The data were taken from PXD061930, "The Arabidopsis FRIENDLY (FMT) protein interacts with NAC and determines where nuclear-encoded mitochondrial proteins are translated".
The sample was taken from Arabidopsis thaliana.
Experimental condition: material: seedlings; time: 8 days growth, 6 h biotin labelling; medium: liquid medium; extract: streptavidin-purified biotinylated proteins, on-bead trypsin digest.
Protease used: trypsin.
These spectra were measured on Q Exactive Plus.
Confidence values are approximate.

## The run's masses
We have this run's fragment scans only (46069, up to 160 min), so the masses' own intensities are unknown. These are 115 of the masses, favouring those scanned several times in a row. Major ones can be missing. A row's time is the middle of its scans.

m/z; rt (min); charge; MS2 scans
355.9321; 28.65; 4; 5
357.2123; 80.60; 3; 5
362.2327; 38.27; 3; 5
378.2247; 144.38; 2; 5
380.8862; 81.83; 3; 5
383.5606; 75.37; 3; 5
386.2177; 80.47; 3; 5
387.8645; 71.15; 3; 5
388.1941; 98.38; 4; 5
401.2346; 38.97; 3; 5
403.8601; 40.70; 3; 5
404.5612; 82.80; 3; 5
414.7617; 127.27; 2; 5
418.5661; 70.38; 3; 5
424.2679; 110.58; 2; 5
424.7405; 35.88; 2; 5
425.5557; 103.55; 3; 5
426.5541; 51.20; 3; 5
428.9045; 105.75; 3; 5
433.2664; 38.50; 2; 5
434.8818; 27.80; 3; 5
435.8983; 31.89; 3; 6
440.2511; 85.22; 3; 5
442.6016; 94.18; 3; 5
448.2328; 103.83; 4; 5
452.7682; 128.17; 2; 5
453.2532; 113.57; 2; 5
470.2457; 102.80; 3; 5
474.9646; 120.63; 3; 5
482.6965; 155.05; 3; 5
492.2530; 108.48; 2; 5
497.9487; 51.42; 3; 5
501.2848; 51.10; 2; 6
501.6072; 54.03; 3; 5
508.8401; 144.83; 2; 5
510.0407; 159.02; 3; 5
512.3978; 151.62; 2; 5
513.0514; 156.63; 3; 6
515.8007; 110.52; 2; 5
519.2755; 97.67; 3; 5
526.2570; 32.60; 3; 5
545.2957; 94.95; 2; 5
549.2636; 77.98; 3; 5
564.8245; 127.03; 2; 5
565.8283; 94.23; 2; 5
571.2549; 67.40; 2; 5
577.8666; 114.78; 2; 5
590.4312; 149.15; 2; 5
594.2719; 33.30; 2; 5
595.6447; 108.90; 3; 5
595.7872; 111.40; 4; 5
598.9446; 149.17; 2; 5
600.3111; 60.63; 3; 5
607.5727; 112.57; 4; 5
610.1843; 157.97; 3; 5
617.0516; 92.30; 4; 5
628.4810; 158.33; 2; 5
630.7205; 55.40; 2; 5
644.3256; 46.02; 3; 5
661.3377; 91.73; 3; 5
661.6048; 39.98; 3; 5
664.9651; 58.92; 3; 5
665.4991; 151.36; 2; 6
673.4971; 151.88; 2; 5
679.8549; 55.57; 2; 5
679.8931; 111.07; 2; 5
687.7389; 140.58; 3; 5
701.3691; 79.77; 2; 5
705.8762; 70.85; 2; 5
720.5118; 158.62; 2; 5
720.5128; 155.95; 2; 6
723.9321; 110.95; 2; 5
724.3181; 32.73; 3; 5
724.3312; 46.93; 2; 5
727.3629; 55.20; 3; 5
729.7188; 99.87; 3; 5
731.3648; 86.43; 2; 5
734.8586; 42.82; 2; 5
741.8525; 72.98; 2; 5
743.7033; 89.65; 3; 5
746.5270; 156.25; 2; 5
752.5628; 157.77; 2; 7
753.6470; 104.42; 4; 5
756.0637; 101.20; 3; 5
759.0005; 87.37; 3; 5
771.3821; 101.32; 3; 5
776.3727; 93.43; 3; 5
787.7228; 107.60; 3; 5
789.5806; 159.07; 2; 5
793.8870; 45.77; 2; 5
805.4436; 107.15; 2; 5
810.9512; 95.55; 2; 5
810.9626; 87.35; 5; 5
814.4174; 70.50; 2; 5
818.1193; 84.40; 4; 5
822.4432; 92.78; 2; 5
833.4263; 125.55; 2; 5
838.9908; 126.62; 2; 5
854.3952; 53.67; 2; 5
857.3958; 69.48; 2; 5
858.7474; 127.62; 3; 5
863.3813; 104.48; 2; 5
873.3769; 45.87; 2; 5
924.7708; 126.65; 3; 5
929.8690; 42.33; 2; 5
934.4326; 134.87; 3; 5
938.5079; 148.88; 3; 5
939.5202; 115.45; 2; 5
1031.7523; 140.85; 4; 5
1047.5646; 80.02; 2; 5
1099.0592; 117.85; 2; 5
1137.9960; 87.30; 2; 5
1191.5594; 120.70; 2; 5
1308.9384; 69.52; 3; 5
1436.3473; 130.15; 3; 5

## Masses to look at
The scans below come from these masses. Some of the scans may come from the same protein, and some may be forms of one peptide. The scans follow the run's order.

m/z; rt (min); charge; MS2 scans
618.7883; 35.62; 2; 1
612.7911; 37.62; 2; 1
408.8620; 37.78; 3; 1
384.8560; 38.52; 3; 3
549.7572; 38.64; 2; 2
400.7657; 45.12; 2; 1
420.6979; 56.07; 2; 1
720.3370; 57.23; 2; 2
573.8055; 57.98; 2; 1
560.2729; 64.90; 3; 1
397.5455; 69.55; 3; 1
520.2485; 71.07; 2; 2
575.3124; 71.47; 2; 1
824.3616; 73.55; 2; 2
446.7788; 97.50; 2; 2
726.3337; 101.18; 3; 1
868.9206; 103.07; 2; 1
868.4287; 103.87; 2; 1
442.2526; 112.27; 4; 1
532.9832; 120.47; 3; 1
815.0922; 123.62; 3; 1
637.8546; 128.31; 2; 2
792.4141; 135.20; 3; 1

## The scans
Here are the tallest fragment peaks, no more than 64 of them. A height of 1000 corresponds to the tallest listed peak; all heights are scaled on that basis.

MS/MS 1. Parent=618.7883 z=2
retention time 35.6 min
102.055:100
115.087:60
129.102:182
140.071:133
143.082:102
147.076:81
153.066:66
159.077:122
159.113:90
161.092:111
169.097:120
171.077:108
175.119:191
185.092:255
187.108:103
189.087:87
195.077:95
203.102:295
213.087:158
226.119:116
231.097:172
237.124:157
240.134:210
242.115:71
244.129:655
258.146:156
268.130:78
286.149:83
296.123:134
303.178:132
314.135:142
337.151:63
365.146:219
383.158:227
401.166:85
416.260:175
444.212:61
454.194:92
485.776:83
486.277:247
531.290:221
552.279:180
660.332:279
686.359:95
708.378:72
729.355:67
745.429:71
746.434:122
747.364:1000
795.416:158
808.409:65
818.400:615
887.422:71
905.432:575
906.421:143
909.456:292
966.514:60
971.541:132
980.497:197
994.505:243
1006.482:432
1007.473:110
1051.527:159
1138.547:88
Assignment: ETTSASEDIQR
Estimated confidence: confident, 99%
Alternatives: none
Source protein: Uridine kinase-like protein 4 (UKL4, O65583)
Annotated peaks: 102.055 -> a1; 159.077 -> int. SA; 161.092 -> int. TS-CO; 171.077 -> int. TS-H2O; 175.119 -> y1; 189.087 -> int. TS; 203.102 -> a2; 213.087 -> b2-H2O; 231.097 -> b2; 286.149 -> y2-NH3; 303.178 -> y2; 314.135 -> b3-H2O; 401.166 -> b4-H2O; 416.260 -> y3; 444.212 -> y8-H2O++; 531.290 -> y4; 660.332 -> y5; 729.355 -> y6-H2O; 747.364 -> y6; 818.400 -> y7; 887.422 -> y8-H2O; 905.432 -> y8; 1006.482 -> y9
Probably mixed in: VSAANSRPPNPQ, charge 2, m/z 619.32; its peaks: 147.076 -> y1; 187.108 -> b2; 244.129 -> y2; 258.146 -> b3; 552.279 -> y5; 686.359 -> b7; 708.378 -> y6; 795.416 -> y7; 909.456 -> y8; 980.497 -> y9; 994.505 -> b10; 1051.527 -> y10

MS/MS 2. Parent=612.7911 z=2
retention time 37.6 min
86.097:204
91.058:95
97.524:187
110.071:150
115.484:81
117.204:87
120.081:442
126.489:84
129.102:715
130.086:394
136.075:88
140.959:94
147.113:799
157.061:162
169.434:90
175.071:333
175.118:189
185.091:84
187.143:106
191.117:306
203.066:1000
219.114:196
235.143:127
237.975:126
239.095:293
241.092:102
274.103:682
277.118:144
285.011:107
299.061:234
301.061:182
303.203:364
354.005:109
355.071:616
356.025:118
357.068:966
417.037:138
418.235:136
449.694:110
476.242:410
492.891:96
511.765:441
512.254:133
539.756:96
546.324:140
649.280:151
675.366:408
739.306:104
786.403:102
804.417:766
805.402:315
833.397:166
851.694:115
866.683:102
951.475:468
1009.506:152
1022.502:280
Assignment: SDAFEEKDGVK
Estimated confidence: confident, 99%
Alternatives: none
Source protein: Phospho-2-dehydro-3-deoxyheptonate aldolase 1, chloroplastic (DHS1, P29976)
Annotated peaks: 120.081 -> imm F; 129.102 -> y1-H2O; 130.086 -> y1-NH3; 147.113 -> y1; 175.071 -> a2; 191.117 -> int. AF-CO; 203.066 -> b2; 219.114 -> int. AF; 274.103 -> b3; 277.118 -> int. FE; 303.203 -> y3; 476.242 -> y8++; 511.765 -> y9++; 546.324 -> y5; 675.366 -> y6; 786.403 -> y7-H2O; 804.417 -> y7; 951.475 -> y8

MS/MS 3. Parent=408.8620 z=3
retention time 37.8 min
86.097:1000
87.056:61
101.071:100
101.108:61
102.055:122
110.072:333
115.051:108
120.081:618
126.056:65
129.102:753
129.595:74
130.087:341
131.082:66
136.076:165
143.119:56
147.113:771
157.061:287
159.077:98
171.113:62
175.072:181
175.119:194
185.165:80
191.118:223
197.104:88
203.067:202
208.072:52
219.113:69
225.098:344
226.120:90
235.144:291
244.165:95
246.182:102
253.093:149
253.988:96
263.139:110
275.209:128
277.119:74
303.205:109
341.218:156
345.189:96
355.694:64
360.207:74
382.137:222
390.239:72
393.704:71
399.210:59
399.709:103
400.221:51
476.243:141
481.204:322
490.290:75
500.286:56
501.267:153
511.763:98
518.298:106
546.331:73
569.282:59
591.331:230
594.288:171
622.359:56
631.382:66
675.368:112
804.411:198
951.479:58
Same neutral mass as scan 2, in a different charge state and at about the same time. The peaks in common include scan 2's y1, y3, y5, y6, y7, y8, y8++ and y9++.
Assignment: SDAFEEKDGVK
Estimated confidence: confident, 99%
Alternatives: none
Source protein: Phospho-2-dehydro-3-deoxyheptonate aldolase 1, chloroplastic (DHS1, P29976)
Annotated peaks: 101.108 -> imm K; 102.055 -> imm E; 120.081 -> imm F; 129.102 -> y1-H2O; 130.087 -> y1-NH3; 147.113 -> y1; 175.072 -> a2; 203.067 -> b2; 246.182 -> y2; 303.205 -> y3; 393.704 -> y7-H2O++; 400.221 -> y4-H2O; 476.243 -> y8++; 481.204 -> b9-H2O++; 511.763 -> y9++; 546.331 -> y5; 675.368 -> y6; 804.411 -> y7; 951.479 -> y8
Probably mixed in: DHEVLLQDKK, charge 3, m/z 408.89; its peaks: 253.093 -> b2; 275.209 -> y2; 382.137 -> b3; 390.239 -> y3; 518.298 -> y4; 594.288 -> b5; 631.382 -> y5

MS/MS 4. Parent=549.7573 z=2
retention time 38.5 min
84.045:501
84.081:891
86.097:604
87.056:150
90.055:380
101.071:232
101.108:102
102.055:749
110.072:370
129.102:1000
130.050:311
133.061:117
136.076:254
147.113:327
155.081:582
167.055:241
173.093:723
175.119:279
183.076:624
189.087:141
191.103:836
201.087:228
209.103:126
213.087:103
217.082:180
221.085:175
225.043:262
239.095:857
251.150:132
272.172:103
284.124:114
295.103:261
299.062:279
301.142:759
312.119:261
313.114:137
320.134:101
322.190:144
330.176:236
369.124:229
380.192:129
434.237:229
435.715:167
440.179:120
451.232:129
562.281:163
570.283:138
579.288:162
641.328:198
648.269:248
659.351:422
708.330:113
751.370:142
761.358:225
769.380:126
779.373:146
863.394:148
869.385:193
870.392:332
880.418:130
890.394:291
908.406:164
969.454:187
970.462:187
Assignment: EAEQAHLETA
Estimated confidence: confident, 99%
Alternatives: none
Source protein: Delta(24)-sterol reductase (DIM, Q39085)
Annotated peaks: 84.045 -> imm E-H2O; 86.097 -> imm L/I; 90.055 -> y1; 101.071 -> imm Q; 102.055 -> a1; 110.072 -> imm H; 173.093 -> a2; 183.076 -> b2-H2O; 191.103 -> y2; 201.087 -> b2; 312.119 -> b3-H2O; 322.190 -> int. AHL; 380.192 -> int. HLE; 440.179 -> b4-H2O; 451.232 -> int. AHLE; 570.283 -> y5; 641.328 -> y6; 648.269 -> b6-H2O; 751.370 -> y7-H2O; 761.358 -> b7-H2O; 769.380 -> y7; 779.373 -> b7; 880.418 -> y8-H2O; 890.394 -> b8-H2O; 908.406 -> b8; 969.454 -> y9; 970.462 -> y9 M+1

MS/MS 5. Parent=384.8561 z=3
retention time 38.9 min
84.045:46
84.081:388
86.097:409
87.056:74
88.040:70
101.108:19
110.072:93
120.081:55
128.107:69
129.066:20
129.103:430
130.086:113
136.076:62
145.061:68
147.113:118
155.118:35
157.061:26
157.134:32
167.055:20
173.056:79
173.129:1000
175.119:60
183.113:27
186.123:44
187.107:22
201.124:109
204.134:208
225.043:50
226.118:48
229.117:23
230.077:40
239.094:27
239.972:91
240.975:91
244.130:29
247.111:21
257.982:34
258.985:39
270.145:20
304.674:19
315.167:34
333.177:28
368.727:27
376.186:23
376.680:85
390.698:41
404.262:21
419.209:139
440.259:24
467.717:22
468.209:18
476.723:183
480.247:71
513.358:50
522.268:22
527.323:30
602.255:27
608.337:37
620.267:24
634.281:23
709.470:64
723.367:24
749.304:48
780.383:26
Assignment: SIDGGDKFEGK
Estimated confidence: confident, 99%
Alternatives: none
Source protein: Disease resistance protein RLM3 (RLM3, Q9FT77)
Annotated peaks: 84.045 -> imm E-H2O; 84.081 -> imm K-NH3; 86.097 -> imm L/I; 88.040 -> imm D; 101.108 -> imm K; 120.081 -> imm F; 129.103 -> y1-H2O; 130.086 -> y1-NH3; 145.061 -> int. DG-CO; 147.113 -> y1; 173.056 -> int. DG; 173.129 -> a2; 183.113 -> b2-H2O; 186.123 -> y2-H2O; 187.107 -> y2-NH3; 201.124 -> b2; 204.134 -> y2; 229.117 -> int. ID; 230.077 -> int. DGG; 244.130 -> int. DK; 304.674 -> y5++; 315.167 -> y3-H2O; 333.177 -> y3; 390.698 -> y7++; 419.209 -> y8++; 467.717 -> y9-H2O++; 468.209 -> y9-NH3++; 476.723 -> y9++; 480.247 -> y4; 608.337 -> y5; 723.367 -> y6; 780.383 -> y7

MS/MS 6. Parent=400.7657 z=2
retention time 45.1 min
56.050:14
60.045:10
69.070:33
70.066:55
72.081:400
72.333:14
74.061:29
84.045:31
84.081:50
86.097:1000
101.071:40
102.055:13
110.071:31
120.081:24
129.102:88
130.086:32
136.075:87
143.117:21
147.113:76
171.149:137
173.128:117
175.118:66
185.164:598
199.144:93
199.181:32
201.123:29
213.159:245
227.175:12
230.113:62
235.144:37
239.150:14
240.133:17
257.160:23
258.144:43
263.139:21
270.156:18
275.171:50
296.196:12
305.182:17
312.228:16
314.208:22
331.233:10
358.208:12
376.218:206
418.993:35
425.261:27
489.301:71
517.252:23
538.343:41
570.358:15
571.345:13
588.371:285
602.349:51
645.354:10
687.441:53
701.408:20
Assignment: IVVITQK
Estimated confidence: confident, 99%
Alternatives: none
Source protein: Disease resistance protein RLM3 (RLM3, Q9FT77)
Annotated peaks: 72.081 -> imm V; 74.061 -> imm T; 84.045 -> imm Q-NH3; 84.081 -> imm K-NH3; 86.097 -> imm L/I; 101.071 -> imm Q; 129.102 -> y1-H2O; 130.086 -> y1-NH3; 147.113 -> y1; 171.149 -> int. VV-CO; 185.164 -> a2; 199.144 -> int. VV; 213.159 -> b2; 230.113 -> int. TQ; 257.160 -> y2-H2O; 258.144 -> y2-NH3; 275.171 -> y2; 296.196 -> int. VIT-H2O; 312.228 -> b3; 314.208 -> int. VIT; 358.208 -> y3-H2O; 376.218 -> y3; 489.301 -> y4; 570.358 -> y5-H2O; 571.345 -> y5-NH3; 588.371 -> y5; 687.441 -> y6

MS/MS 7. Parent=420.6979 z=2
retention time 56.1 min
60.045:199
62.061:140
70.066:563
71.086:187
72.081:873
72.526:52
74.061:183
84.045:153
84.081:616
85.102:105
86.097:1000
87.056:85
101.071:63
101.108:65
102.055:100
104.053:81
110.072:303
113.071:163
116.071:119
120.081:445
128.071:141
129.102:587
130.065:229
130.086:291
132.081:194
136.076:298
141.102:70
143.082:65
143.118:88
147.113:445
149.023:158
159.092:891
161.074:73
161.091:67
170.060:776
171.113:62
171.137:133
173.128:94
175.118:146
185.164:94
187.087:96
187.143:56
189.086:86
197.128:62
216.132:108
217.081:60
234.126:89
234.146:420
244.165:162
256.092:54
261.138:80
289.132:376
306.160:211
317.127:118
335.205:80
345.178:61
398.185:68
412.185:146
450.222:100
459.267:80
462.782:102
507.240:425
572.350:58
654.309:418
Assignment: WFGSESK
Estimated confidence: confident, 99%
Alternatives: none
Source protein: Disease resistance protein RLM3 (RLM3, Q9FT77)
Annotated peaks: 60.045 -> imm S; 84.045 -> imm E-H2O; 84.081 -> imm K-NH3; 101.108 -> imm K; 102.055 -> imm E; 120.081 -> imm F; 129.102 -> y1-H2O; 130.086 -> y1-NH3; 147.113 -> y1; 159.092 -> imm W; 216.132 -> y2-H2O; 234.146 -> y2; 306.160 -> a2; 345.178 -> y3-H2O; 412.185 -> prec-NH3++; 450.222 -> y4; 507.240 -> y5; 654.309 -> y6

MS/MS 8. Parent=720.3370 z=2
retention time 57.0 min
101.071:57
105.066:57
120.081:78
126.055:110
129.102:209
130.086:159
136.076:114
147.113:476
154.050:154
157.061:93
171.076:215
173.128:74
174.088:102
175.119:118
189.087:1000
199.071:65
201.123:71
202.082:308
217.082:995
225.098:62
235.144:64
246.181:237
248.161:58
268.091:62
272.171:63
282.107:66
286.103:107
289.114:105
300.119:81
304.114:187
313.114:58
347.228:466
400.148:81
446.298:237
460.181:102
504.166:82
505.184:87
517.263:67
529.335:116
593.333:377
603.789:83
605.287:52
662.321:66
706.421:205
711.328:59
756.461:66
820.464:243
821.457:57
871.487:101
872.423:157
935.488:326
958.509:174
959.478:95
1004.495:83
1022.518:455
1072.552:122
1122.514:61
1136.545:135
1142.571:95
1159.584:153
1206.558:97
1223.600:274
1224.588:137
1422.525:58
Assignment: SESNSDNLM[Oxidation]VTVK
Estimated confidence: confident, 99%
Alternatives: none
Source protein: Glutamate decarboxylase 1 (GAD1, Q42521)
Annotated peaks: 129.102 -> y1-H2O; 130.086 -> y1-NH3; 147.113 -> y1; 173.128 -> int. VT-CO; 174.088 -> int. SN-CO; 189.087 -> a2; 199.071 -> b2-H2O; 201.123 -> int. VT; 202.082 -> int. SN; 217.082 -> b2; 246.181 -> y2; 286.103 -> b3-H2O; 289.114 -> int. SNS; 304.114 -> b3; 347.228 -> y3; 400.148 -> b4-H2O; 446.298 -> y4; 505.184 -> b5; 529.335 -> y5-CH4SO; 593.333 -> y5; 603.789 -> y11-NH3++; 706.421 -> y6; 711.328 -> prec-H2O++; 756.461 -> y7-CH4SO; 820.464 -> y7; 871.487 -> y8-CH4SO; 935.488 -> y8; 1022.518 -> y9; 1206.558 -> y11-NH3; 1223.600 -> y11

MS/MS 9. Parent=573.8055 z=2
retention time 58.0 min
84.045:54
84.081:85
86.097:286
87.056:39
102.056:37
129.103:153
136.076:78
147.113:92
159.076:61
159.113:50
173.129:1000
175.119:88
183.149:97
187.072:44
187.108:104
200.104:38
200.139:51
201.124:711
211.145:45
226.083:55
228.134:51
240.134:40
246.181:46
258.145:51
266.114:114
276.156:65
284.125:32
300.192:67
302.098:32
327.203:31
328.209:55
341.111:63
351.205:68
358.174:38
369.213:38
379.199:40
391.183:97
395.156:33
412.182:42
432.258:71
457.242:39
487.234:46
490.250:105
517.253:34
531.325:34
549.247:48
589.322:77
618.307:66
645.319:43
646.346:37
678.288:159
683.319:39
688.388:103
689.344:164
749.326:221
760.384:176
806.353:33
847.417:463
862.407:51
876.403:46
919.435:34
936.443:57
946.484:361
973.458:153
Assignment: SIVSAAQVDEK
Estimated confidence: confident, 99%
Alternatives: none
Source protein: Disease resistance protein RLM3 (RLM3, Q9FT77)
Annotated peaks: 84.045 -> imm E-H2O; 84.081 -> imm K-NH3; 86.097 -> imm L/I; 102.056 -> imm E; 129.103 -> y1-H2O; 147.113 -> y1; 159.076 -> int. SA; 159.113 -> int. VS-CO; 173.129 -> a2; 187.108 -> int. VS; 200.104 -> int. AQ; 200.139 -> int. QV-CO; 201.124 -> b2; 228.134 -> int. QV; 258.145 -> y2-H2O; 276.156 -> y2; 300.192 -> b3; 358.174 -> int. SAAQ; 369.213 -> b4-H2O; 391.183 -> y3; 490.250 -> y4; 618.307 -> y5; 689.344 -> y6; 760.384 -> y7; 847.417 -> y8; 946.484 -> y9
Probably mixed in: EGPLAEENMR, charge 2, m/z 573.27; its peaks: 175.119 -> y1; 187.072 -> b2; 284.125 -> b3; 549.247 -> y4; 678.288 -> y5; 749.326 -> y6; 862.407 -> y7

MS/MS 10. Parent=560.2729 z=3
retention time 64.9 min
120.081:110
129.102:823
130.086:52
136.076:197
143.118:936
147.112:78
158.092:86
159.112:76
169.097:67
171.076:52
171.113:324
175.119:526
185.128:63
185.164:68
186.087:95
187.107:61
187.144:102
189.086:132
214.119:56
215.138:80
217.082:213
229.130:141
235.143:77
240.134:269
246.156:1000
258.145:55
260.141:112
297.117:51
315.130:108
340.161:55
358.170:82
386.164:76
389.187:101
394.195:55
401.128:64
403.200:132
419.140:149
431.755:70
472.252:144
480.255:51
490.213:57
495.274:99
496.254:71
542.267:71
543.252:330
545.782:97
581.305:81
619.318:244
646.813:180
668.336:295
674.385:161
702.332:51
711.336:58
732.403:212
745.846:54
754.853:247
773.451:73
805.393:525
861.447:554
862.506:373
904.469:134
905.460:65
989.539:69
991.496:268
Assignment: AVSESDVSVHSTFASR
Estimated confidence: confident, 98%
Alternatives: none
Source protein: Glutamate decarboxylase 1 (GAD1, Q42521)
Annotated peaks: 120.081 -> imm F; 143.118 -> a2; 158.092 -> y1-NH3; 159.112 -> int. VS-CO; 169.097 -> int. VS-H2O; 171.076 -> int. ST-H2O; 171.113 -> b2; 175.119 -> y1; 187.107 -> int. VS; 189.086 -> int. ST; 217.082 -> int. SE; 240.134 -> b3-H2O; 258.145 -> b3; 394.195 -> y7-H2O++; 403.200 -> y7++; 419.140 -> int. SESD; 480.255 -> y4; 496.254 -> y9++; 545.782 -> y10++; 581.305 -> y5; 646.813 -> y12++; 668.336 -> y6; 702.332 -> y13-H2O++; 711.336 -> y13++; 745.846 -> y14-H2O++; 754.853 -> y14++; 805.393 -> y7; 904.469 -> y8; 991.496 -> y9

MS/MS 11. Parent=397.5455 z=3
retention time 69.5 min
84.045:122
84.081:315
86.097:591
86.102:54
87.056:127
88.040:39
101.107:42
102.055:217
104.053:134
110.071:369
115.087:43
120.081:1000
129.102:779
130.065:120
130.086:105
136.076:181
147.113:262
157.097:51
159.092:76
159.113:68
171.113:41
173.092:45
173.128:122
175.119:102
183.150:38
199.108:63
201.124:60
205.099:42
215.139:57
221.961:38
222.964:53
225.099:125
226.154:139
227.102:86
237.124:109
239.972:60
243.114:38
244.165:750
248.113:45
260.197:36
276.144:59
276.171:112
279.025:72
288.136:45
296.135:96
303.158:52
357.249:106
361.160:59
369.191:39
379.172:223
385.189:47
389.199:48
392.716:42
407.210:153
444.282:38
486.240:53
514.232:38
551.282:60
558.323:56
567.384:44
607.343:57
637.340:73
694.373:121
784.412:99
Assignment: FKMPENSIPK
Estimated confidence: confident, 99%
Alternatives: none
Source protein: Glutamate decarboxylase 1 (GAD1, Q42521)
Annotated peaks: 84.045 -> imm E-H2O; 84.081 -> imm K-NH3; 86.097 -> imm L/I; 87.056 -> imm N; 101.107 -> imm K; 102.055 -> imm E; 104.053 -> imm M; 120.081 -> imm F; 129.102 -> y1-H2O; 130.086 -> y1-NH3; 147.113 -> y1; 173.128 -> int. SI-CO; 199.108 -> int. PE-CO; 201.124 -> int. SI; 226.154 -> y2-H2O; 227.102 -> int. PE; 244.165 -> y2; 276.171 -> b2; 357.249 -> y3; 389.199 -> b3-H2O; 392.716 -> y7++; 407.210 -> b3; 444.282 -> y4; 486.240 -> int. KMPE; 558.323 -> y5; 784.412 -> y7

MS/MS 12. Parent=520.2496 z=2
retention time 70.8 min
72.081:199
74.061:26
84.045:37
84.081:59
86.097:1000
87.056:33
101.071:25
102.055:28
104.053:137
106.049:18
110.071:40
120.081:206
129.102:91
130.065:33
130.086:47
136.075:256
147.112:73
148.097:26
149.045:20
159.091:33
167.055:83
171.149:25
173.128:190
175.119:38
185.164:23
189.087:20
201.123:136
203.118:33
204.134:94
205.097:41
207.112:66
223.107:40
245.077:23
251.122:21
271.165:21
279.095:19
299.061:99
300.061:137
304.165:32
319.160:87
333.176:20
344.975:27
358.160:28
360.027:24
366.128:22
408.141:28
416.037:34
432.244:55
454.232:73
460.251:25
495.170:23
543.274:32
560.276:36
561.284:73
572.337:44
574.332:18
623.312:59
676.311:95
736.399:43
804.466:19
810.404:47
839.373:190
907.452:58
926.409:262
Assignment: ISYDELDGK
Estimated confidence: confident, 99%
Alternatives: none
Source protein: Disease resistance protein RLM3 (RLM3, Q9FT77)
Annotated peaks: 84.045 -> imm E-H2O; 84.081 -> imm K-NH3; 86.097 -> imm L/I; 102.055 -> imm E; 129.102 -> y1-H2O; 130.086 -> y1-NH3; 136.075 -> imm Y; 147.112 -> y1; 173.128 -> a2; 201.123 -> b2; 204.134 -> y2; 245.077 -> int. DE; 279.095 -> int. YD; 319.160 -> y3; 358.160 -> int. DEL; 366.128 -> int. SYD; 408.141 -> int. YDE; 432.244 -> y4; 495.170 -> int. SYDE; 543.274 -> y5-H2O; 561.284 -> y5; 676.311 -> y6; 839.373 -> y7; 926.409 -> y8
Probably mixed in: FGVIYGGAQK, charge 2, m/z 520.28; its peaks: 205.097 -> b2; 304.165 -> b3; 460.251 -> y5; 623.312 -> y6; 736.399 -> y7

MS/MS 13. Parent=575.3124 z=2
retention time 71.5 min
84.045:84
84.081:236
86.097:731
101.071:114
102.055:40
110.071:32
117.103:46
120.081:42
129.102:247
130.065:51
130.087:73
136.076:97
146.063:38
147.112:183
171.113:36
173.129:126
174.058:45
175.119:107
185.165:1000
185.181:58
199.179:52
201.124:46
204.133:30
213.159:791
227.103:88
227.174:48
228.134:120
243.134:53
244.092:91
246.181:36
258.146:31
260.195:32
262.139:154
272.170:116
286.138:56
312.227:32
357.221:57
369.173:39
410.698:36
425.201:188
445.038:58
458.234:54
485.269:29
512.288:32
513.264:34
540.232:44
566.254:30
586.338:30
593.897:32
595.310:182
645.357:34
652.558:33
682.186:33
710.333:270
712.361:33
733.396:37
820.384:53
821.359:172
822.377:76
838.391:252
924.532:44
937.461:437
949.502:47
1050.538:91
Assignment: VLVQDGIYDK
Estimated confidence: confident, 99%
Alternatives: none
Source protein: Succinate-semialdehyde dehydrogenase, mitochondrial (ALDH5F1, Q9SAK4)
Annotated peaks: 84.045 -> imm Q-NH3; 84.081 -> imm K-NH3; 86.097 -> imm L/I; 101.071 -> imm Q; 129.102 -> y1-H2O; 130.087 -> y1-NH3; 136.076 -> imm Y; 147.112 -> y1; 171.113 -> int. GI; 185.165 -> a2; 213.159 -> b2; 228.134 -> int. VQ; 244.092 -> int. QD; 262.139 -> y2; 286.138 -> int. DGI; 312.227 -> b3; 410.698 -> y7-H2O++; 425.201 -> y3; 595.310 -> y5; 710.333 -> y6; 820.384 -> y7-H2O; 821.359 -> y7-NH3; 838.391 -> y7; 937.461 -> y8; 1050.538 -> y9

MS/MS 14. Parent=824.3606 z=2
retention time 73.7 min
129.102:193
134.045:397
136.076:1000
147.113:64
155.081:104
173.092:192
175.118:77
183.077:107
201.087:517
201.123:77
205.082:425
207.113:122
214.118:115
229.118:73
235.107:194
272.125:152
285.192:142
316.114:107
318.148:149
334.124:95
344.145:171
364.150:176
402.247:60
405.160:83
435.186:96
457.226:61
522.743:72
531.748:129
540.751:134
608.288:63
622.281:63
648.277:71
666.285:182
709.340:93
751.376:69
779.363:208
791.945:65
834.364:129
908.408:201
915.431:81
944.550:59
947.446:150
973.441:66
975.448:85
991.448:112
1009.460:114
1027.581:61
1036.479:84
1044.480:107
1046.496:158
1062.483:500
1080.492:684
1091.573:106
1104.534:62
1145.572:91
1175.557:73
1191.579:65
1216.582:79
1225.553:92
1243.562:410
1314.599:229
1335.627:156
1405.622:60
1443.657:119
Compared with scan 4, the neutral mass is about 549.21 Da heavier. Recurring here: scan 4's b2, b7 and b8.
Assignment: EAEQAHLETAYAEAD
Estimated confidence: confident, 99%
Alternatives: none
Source protein: Delta(24)-sterol reductase (DIM, Q39085)
Annotated peaks: 134.045 -> y1; 136.076 -> imm Y; 173.092 -> a2; 183.077 -> b2-H2O; 201.087 -> b2; 205.082 -> y2; 207.113 -> int. AY-CO; 235.107 -> int. AY; 272.125 -> int. AEA; 316.114 -> y3-H2O; 334.124 -> y3; 364.150 -> int. YAE; 405.160 -> y4; 435.186 -> int. AYAE; 531.748 -> b10-H2O++; 540.751 -> b10++; 622.281 -> b11++; 648.277 -> b6-H2O; 666.285 -> b6; 751.376 -> a7; 779.363 -> b7; 908.408 -> b8; 991.448 -> b9-H2O; 1009.460 -> b9; 1062.483 -> b10-H2O; 1080.492 -> b10; 1225.553 -> b11-H2O; 1243.562 -> b11; 1314.599 -> b12; 1443.657 -> b13

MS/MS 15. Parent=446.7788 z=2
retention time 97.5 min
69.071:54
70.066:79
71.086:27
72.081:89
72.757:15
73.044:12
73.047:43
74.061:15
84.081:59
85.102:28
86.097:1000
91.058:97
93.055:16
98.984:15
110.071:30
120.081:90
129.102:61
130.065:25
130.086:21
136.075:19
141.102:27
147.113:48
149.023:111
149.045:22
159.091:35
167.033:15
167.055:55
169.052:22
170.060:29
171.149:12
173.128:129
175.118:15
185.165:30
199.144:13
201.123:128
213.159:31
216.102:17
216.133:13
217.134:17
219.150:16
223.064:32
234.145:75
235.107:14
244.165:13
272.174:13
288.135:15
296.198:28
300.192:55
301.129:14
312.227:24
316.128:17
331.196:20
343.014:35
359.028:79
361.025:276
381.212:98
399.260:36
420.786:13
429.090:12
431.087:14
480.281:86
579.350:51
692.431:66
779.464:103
Assignment: ISLVVFSK
Estimated confidence: confident, 99%
Alternatives: none
Source protein: Disease resistance protein RLM3 (RLM3, Q9FT77)
Annotated peaks: 72.081 -> imm V; 84.081 -> imm K-NH3; 86.097 -> imm L/I; 120.081 -> imm F; 129.102 -> y1-H2O; 130.086 -> y1-NH3; 147.113 -> y1; 171.149 -> int. VV-CO; 173.128 -> a2; 185.165 -> int. LV-CO; 199.144 -> int. VV; 201.123 -> b2; 213.159 -> int. LV; 216.133 -> y2-H2O; 234.145 -> y2; 235.107 -> int. FS; 296.198 -> b3-H2O; 300.192 -> int. SLV; 312.227 -> int. LVV; 381.212 -> y3; 399.260 -> int. SLVV; 480.281 -> y4; 579.350 -> y5; 692.431 -> y6; 779.464 -> y7

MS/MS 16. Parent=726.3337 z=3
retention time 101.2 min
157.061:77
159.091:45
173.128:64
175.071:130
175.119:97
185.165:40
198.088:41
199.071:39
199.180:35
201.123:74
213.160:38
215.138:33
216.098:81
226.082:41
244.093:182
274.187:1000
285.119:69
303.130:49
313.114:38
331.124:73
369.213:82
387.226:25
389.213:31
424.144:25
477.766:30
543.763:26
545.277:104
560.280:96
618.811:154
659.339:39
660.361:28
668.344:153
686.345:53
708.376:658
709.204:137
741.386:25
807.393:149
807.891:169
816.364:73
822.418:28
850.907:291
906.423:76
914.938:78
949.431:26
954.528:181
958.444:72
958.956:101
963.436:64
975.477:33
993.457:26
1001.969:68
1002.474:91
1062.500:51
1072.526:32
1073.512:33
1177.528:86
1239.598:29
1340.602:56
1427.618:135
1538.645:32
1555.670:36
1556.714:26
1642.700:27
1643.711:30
Assignment: SSSSQSYDVFPNFRGEDVR
Estimated confidence: confident, 99%
Alternatives: none
Source protein: Disease resistance protein RLM3 (RLM3, Q9FT77)
Annotated peaks: 157.061 -> b2-H2O; 175.071 -> b2; 175.119 -> y1; 198.088 -> int. SQ-H2O; 216.098 -> int. SQ; 244.093 -> b3-H2O; 274.187 -> y2; 285.119 -> int. SSQ-H2O; 303.130 -> int. SSQ; 331.124 -> b4-H2O; 389.213 -> y3; 545.277 -> y9++; 618.811 -> y10++; 659.339 -> y11-H2O++; 668.344 -> y11++; 807.393 -> y13++; 807.891 -> y13++ M+1; 850.907 -> y14++; 906.423 -> y15-NH3++; 914.938 -> y15++; 958.444 -> y16++; 975.477 -> y8-NH3; 993.457 -> y17-NH3++; 1001.969 -> y17++; 1002.474 -> y17++ M+1; 1072.526 -> y9-NH3; 1642.700 -> b15-NH3; 1643.711 -> b15-NH3 M+1

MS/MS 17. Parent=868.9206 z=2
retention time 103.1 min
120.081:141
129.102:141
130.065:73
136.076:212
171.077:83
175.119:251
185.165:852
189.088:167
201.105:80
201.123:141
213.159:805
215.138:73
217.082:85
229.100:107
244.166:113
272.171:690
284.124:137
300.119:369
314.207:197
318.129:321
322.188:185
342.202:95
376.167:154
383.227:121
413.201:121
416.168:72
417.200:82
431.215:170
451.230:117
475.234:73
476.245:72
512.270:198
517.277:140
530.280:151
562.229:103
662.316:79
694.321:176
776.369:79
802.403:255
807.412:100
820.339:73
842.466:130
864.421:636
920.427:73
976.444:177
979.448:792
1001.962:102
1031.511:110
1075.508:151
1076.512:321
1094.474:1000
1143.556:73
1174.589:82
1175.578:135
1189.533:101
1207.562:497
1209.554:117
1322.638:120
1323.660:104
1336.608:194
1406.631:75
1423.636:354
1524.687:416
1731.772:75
Assignment: IVTSEIDN[Deamidated]GLNEEFR
Estimated confidence: confident, 99%
Alternatives: none
Source protein: Uridine kinase-like protein 4 (UKL4, O65583)
Annotated peaks: 120.081 -> imm F; 171.077 -> int. TS-H2O; 175.119 -> y1; 185.165 -> a2; 189.088 -> int. TS; 201.123 -> int. VT; 213.159 -> b2; 217.082 -> int. SE; 300.119 -> int. TSE-H2O; 314.207 -> b3; 318.129 -> int. TSE; 322.188 -> y2; 383.227 -> b4-H2O; 417.200 -> int. VTSE; 431.215 -> int. TSEI; 451.230 -> y3; 512.270 -> b5-H2O; 530.280 -> b5; 694.321 -> y5; 864.421 -> y7; 979.448 -> y8; 1094.474 -> y9; 1207.562 -> y10; 1336.608 -> y11; 1423.636 -> y12; 1524.687 -> y13

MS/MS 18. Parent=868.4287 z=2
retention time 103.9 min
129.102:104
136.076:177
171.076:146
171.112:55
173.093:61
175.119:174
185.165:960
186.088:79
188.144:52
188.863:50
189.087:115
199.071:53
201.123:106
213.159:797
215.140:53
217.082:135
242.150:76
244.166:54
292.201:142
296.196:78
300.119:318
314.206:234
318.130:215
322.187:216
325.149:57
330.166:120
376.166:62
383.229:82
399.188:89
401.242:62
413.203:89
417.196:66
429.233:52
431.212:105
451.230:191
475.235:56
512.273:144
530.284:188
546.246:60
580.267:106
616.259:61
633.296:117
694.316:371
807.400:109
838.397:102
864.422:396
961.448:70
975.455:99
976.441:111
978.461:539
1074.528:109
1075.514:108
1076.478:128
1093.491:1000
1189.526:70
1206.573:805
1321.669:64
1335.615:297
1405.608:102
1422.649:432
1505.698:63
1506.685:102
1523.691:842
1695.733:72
Compared with scan 17, this peptide measures about 0.98 Da lighter. Recurring here: that scan's b2, b3, b5, y1, y2, y3, y5 and y7. Shifted by that mass: that scan's y8 to 978.461, y9 to 1093.491, y10 to 1206.573, y11 to 1335.615, y12 to 1422.649.
Assignment: IVTSEIDNGLNEEFR
Estimated confidence: confident, 99%
Alternatives: none
Source protein: Uridine kinase-like protein 4 (UKL4, O65583)
Annotated peaks: 171.076 -> int. TS-H2O; 171.112 -> int. GL; 175.119 -> y1; 185.165 -> a2; 189.087 -> int. TS; 199.071 -> int. SE-H2O; 201.123 -> int. VT; 213.159 -> b2; 217.082 -> int. SE; 296.196 -> b3-H2O; 300.119 -> int. TSE-H2O; 314.206 -> b3; 318.130 -> int. TSE; 322.187 -> y2; 330.166 -> int. SEI; 383.229 -> b4-H2O; 401.242 -> b4; 417.196 -> int. VTSE; 431.212 -> int. TSEI; 451.230 -> y3; 512.273 -> b5-H2O; 530.284 -> b5; 580.267 -> y4; 694.316 -> y5; 807.400 -> y6; 864.422 -> y7; 978.461 -> y8; 1093.491 -> y9; 1206.573 -> y10; 1335.615 -> y11; 1422.649 -> y12; 1505.698 -> y13-H2O; 1523.691 -> y13

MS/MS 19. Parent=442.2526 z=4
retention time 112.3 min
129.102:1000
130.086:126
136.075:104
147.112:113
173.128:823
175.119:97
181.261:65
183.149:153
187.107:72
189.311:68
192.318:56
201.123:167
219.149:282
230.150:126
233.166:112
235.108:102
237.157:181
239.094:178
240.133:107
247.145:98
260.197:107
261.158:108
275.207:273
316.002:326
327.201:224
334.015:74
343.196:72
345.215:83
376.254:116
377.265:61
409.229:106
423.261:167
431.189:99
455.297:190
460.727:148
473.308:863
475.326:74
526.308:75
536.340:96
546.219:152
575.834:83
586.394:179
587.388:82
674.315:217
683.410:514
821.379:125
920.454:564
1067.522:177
Assignment: FVKPAFDDFILPTKK
Estimated confidence: confident, 99%
Alternatives: none
Source protein: Uridine kinase-like protein 4 (UKL4, O65583)
Annotated peaks: 129.102 -> y1-H2O; 130.086 -> y1-NH3; 147.112 -> y1; 219.149 -> a2; 237.157 -> y4++; 247.145 -> b2; 275.207 -> y2; 327.201 -> int. PTK; 376.254 -> y3; 431.189 -> int. PAFD; 455.297 -> y4-H2O; 460.727 -> b8++; 473.308 -> y4; 526.308 -> b5-NH3; 546.219 -> int. PAFDD; 586.394 -> y5; 920.454 -> b8; 1067.522 -> b9

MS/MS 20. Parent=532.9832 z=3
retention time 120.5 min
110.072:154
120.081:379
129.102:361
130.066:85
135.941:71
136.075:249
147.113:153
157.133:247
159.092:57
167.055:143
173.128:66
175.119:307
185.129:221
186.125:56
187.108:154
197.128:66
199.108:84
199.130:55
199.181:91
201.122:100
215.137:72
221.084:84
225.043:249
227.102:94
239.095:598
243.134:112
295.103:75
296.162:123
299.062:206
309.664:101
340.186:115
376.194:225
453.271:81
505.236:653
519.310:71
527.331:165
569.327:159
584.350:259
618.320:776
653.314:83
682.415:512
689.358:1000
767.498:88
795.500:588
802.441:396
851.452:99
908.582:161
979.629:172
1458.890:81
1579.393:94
Assignment: KITPELLLAIENSR
Estimated confidence: confident, 99%
Alternatives: none
Source protein: Disease resistance protein RLM3 (RLM3, Q9FT77)
Annotated peaks: 157.133 -> int. LA-CO; 175.119 -> y1; 185.129 -> int. LA; 197.128 -> int. IT-H2O; 199.108 -> int. TP; 215.137 -> int. IT; 227.102 -> int. PE; 243.134 -> int. EL; 309.664 -> y5++; 340.186 -> int. PEL; 376.194 -> y3; 453.271 -> int. PELL; 505.236 -> y4; 569.327 -> b5; 618.320 -> y5; 682.415 -> b6; 689.358 -> y6; 767.498 -> a7; 795.500 -> b7; 802.441 -> y7; 908.582 -> b8

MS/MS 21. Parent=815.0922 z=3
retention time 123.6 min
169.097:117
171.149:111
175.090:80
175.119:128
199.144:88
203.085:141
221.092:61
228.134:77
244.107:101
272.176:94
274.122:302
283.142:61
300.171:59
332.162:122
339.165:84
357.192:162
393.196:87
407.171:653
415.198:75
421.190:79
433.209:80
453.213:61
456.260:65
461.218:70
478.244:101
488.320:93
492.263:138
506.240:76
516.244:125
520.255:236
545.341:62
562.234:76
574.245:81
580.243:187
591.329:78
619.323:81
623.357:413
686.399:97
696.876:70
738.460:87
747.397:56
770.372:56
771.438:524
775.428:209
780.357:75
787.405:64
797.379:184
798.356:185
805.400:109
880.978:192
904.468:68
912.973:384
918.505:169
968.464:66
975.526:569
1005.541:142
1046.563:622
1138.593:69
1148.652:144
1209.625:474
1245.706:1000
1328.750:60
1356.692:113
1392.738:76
Assignment: YGWIVPAYTM[Oxidation]PPNAQHITVLR
Estimated confidence: confident, 99%
Alternatives: none
Source protein: Glutamate decarboxylase 1 (GAD1, Q42521)
Annotated peaks: 175.119 -> y1; 221.092 -> b2; 283.142 -> int. PNA; 332.162 -> int. PAY; 357.192 -> int. GWI; 407.171 -> b3; 433.209 -> int. PAYT; 456.260 -> int. GWIV; 488.320 -> y4; 492.263 -> a4; 520.255 -> b4; 580.243 -> int. PAYTM[Oxidation]; 591.329 -> a5; 619.323 -> b5; 623.357 -> y11++; 696.876 -> y12++; 738.460 -> y6; 747.397 -> y13++; 787.405 -> b7; 880.978 -> y16-CH4SO++; 904.468 -> y16-NH3++; 912.973 -> y16++; 1148.652 -> y10; 1245.706 -> y11; 1328.750 -> y12-CH4SO; 1392.738 -> y12
Probably mixed in: MAAFYAGFPETVAVR, charge 2, m/z 815.41; its peaks: 203.085 -> b2; 274.122 -> b3; 421.190 -> b4; 545.341 -> y5; 771.438 -> y7; 918.505 -> y8; 975.526 -> y9; 1046.563 -> y10; 1209.625 -> y11; 1356.692 -> y12

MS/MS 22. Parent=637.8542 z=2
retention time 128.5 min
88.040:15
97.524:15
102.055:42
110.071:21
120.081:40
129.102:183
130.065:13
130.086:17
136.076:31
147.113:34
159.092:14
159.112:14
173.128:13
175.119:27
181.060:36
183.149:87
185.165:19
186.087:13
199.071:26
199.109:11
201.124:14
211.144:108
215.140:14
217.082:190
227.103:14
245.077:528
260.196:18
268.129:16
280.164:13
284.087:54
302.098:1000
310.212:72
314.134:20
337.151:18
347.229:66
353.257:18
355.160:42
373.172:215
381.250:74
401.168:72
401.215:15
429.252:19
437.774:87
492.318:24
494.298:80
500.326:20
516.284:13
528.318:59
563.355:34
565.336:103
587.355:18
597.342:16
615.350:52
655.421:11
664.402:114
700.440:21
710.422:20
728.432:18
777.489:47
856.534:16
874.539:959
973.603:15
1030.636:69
Assignment: DEGVPLVAFSLK
Estimated confidence: confident, 99%
Alternatives: none
Source protein: Glutamate decarboxylase 1 (GAD1, Q42521)
Annotated peaks: 88.040 -> a1; 102.055 -> imm E; 120.081 -> imm F; 129.102 -> y1-H2O; 130.086 -> y1-NH3; 147.113 -> y1; 173.128 -> int. SL-CO; 183.149 -> int. PL-CO; 201.124 -> int. SL; 211.144 -> int. PL; 217.082 -> a2; 245.077 -> b2; 260.196 -> y2; 284.087 -> b3-H2O; 302.098 -> b3; 310.212 -> int. VPL; 347.229 -> y3; 373.172 -> a4; 381.250 -> int. PLVA; 401.168 -> b4; 437.774 -> y8++; 494.298 -> y4; 528.318 -> int. PLVAF; 565.336 -> y5; 615.350 -> int. PLVAFS; 664.402 -> y6; 777.489 -> y7; 856.534 -> y8-H2O; 874.539 -> y8; 973.603 -> y9; 1030.636 -> y10

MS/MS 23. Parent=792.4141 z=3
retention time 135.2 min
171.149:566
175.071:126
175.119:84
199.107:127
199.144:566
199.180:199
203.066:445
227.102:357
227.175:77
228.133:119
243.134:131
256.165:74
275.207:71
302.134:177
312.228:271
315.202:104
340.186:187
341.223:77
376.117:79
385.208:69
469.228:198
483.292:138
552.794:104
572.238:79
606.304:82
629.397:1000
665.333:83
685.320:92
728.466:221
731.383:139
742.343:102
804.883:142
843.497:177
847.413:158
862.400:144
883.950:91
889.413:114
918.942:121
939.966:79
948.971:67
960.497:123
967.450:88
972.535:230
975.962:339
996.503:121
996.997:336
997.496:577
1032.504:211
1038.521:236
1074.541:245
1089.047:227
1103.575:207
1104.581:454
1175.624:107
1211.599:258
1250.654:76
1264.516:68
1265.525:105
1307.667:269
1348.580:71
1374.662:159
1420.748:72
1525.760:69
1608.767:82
Assignment: VVLINLDSFYHNLTEEELAR
Estimated confidence: confident, 99%
Alternatives: none
Source protein: Uridine kinase-like protein 4 (UKL4, O65583)
Annotated peaks: 171.149 -> a2; 175.119 -> y1; 199.144 -> b2; 312.228 -> b3; 606.304 -> y10++; 804.883 -> y13++; 847.413 -> y7; 862.400 -> y14++; 918.942 -> y15++; 960.497 -> y8; 967.450 -> y16-NH3++; 975.962 -> y16++; 1032.504 -> y17++; 1074.541 -> y9; 1089.047 -> y18++; 1211.599 -> y10; 1374.662 -> y11; 1608.767 -> y13

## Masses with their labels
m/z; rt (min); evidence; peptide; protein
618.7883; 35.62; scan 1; ETTSASEDIQR; UKL4
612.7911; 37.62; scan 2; SDAFEEKDGVK; DHS1
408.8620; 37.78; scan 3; SDAFEEKDGVK; DHS1
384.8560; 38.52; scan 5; SIDGGDKFEGK; RLM3
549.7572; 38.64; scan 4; EAEQAHLETA; DIM
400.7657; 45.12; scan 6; IVVITQK; RLM3
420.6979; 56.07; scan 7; WFGSESK; RLM3
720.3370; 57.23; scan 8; SESNSDNLM[Oxidation]VTVK; GAD1
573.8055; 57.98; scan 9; SIVSAAQVDEK; RLM3
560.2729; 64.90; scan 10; AVSESDVSVHSTFASR; GAD1
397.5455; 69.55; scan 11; FKMPENSIPK; GAD1
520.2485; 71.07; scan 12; ISYDELDGK; RLM3
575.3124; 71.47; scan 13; VLVQDGIYDK; ALDH5F1
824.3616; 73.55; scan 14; EAEQAHLETAYAEAD; DIM
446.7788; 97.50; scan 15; ISLVVFSK; RLM3
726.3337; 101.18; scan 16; SSSSQSYDVFPNFRGEDVR; RLM3
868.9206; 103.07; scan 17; IVTSEIDN[Deamidated]GLNEEFR; UKL4
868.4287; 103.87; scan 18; IVTSEIDNGLNEEFR; UKL4
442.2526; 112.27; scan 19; FVKPAFDDFILPTKK; UKL4
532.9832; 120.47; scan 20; KITPELLLAIENSR; RLM3
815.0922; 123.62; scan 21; YGWIVPAYTM[Oxidation]PPNAQHITVLR; GAD1
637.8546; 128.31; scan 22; DEGVPLVAFSLK; GAD1
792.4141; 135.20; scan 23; VVLINLDSFYHNLTEEELAR; UKL4

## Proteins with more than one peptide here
- Scans 1, 17, 18, 19 and 23: 4 peptides of Uridine kinase-like protein 4 (UKL4, O65583). These scans cover residues 37-47, 78-97, 207-221 and 437-451 of its 469 residues.
- Scans 4 and 14: 2 peptides of Delta(24)-sterol reductase (DIM, Q39085). These scans cover residues 547-561 of its 561 residues.
- Scans 5, 6, 7, 9, 12, 15, 16 and 20: 8 peptides of Disease resistance protein RLM3 (RLM3, Q9FT77). These scans cover residues 3-21, 50-71, 305-318, 408-416, 602-612 and 710-720 of its 796 residues.
- Scans 8, 10, 11, 21 and 22: 5 peptides of Glutamate decarboxylase 1 (GAD1, Q42521). These scans cover residues 6-21, 30-39, 370-381, 398-418 and 462-474 of its 502 residues.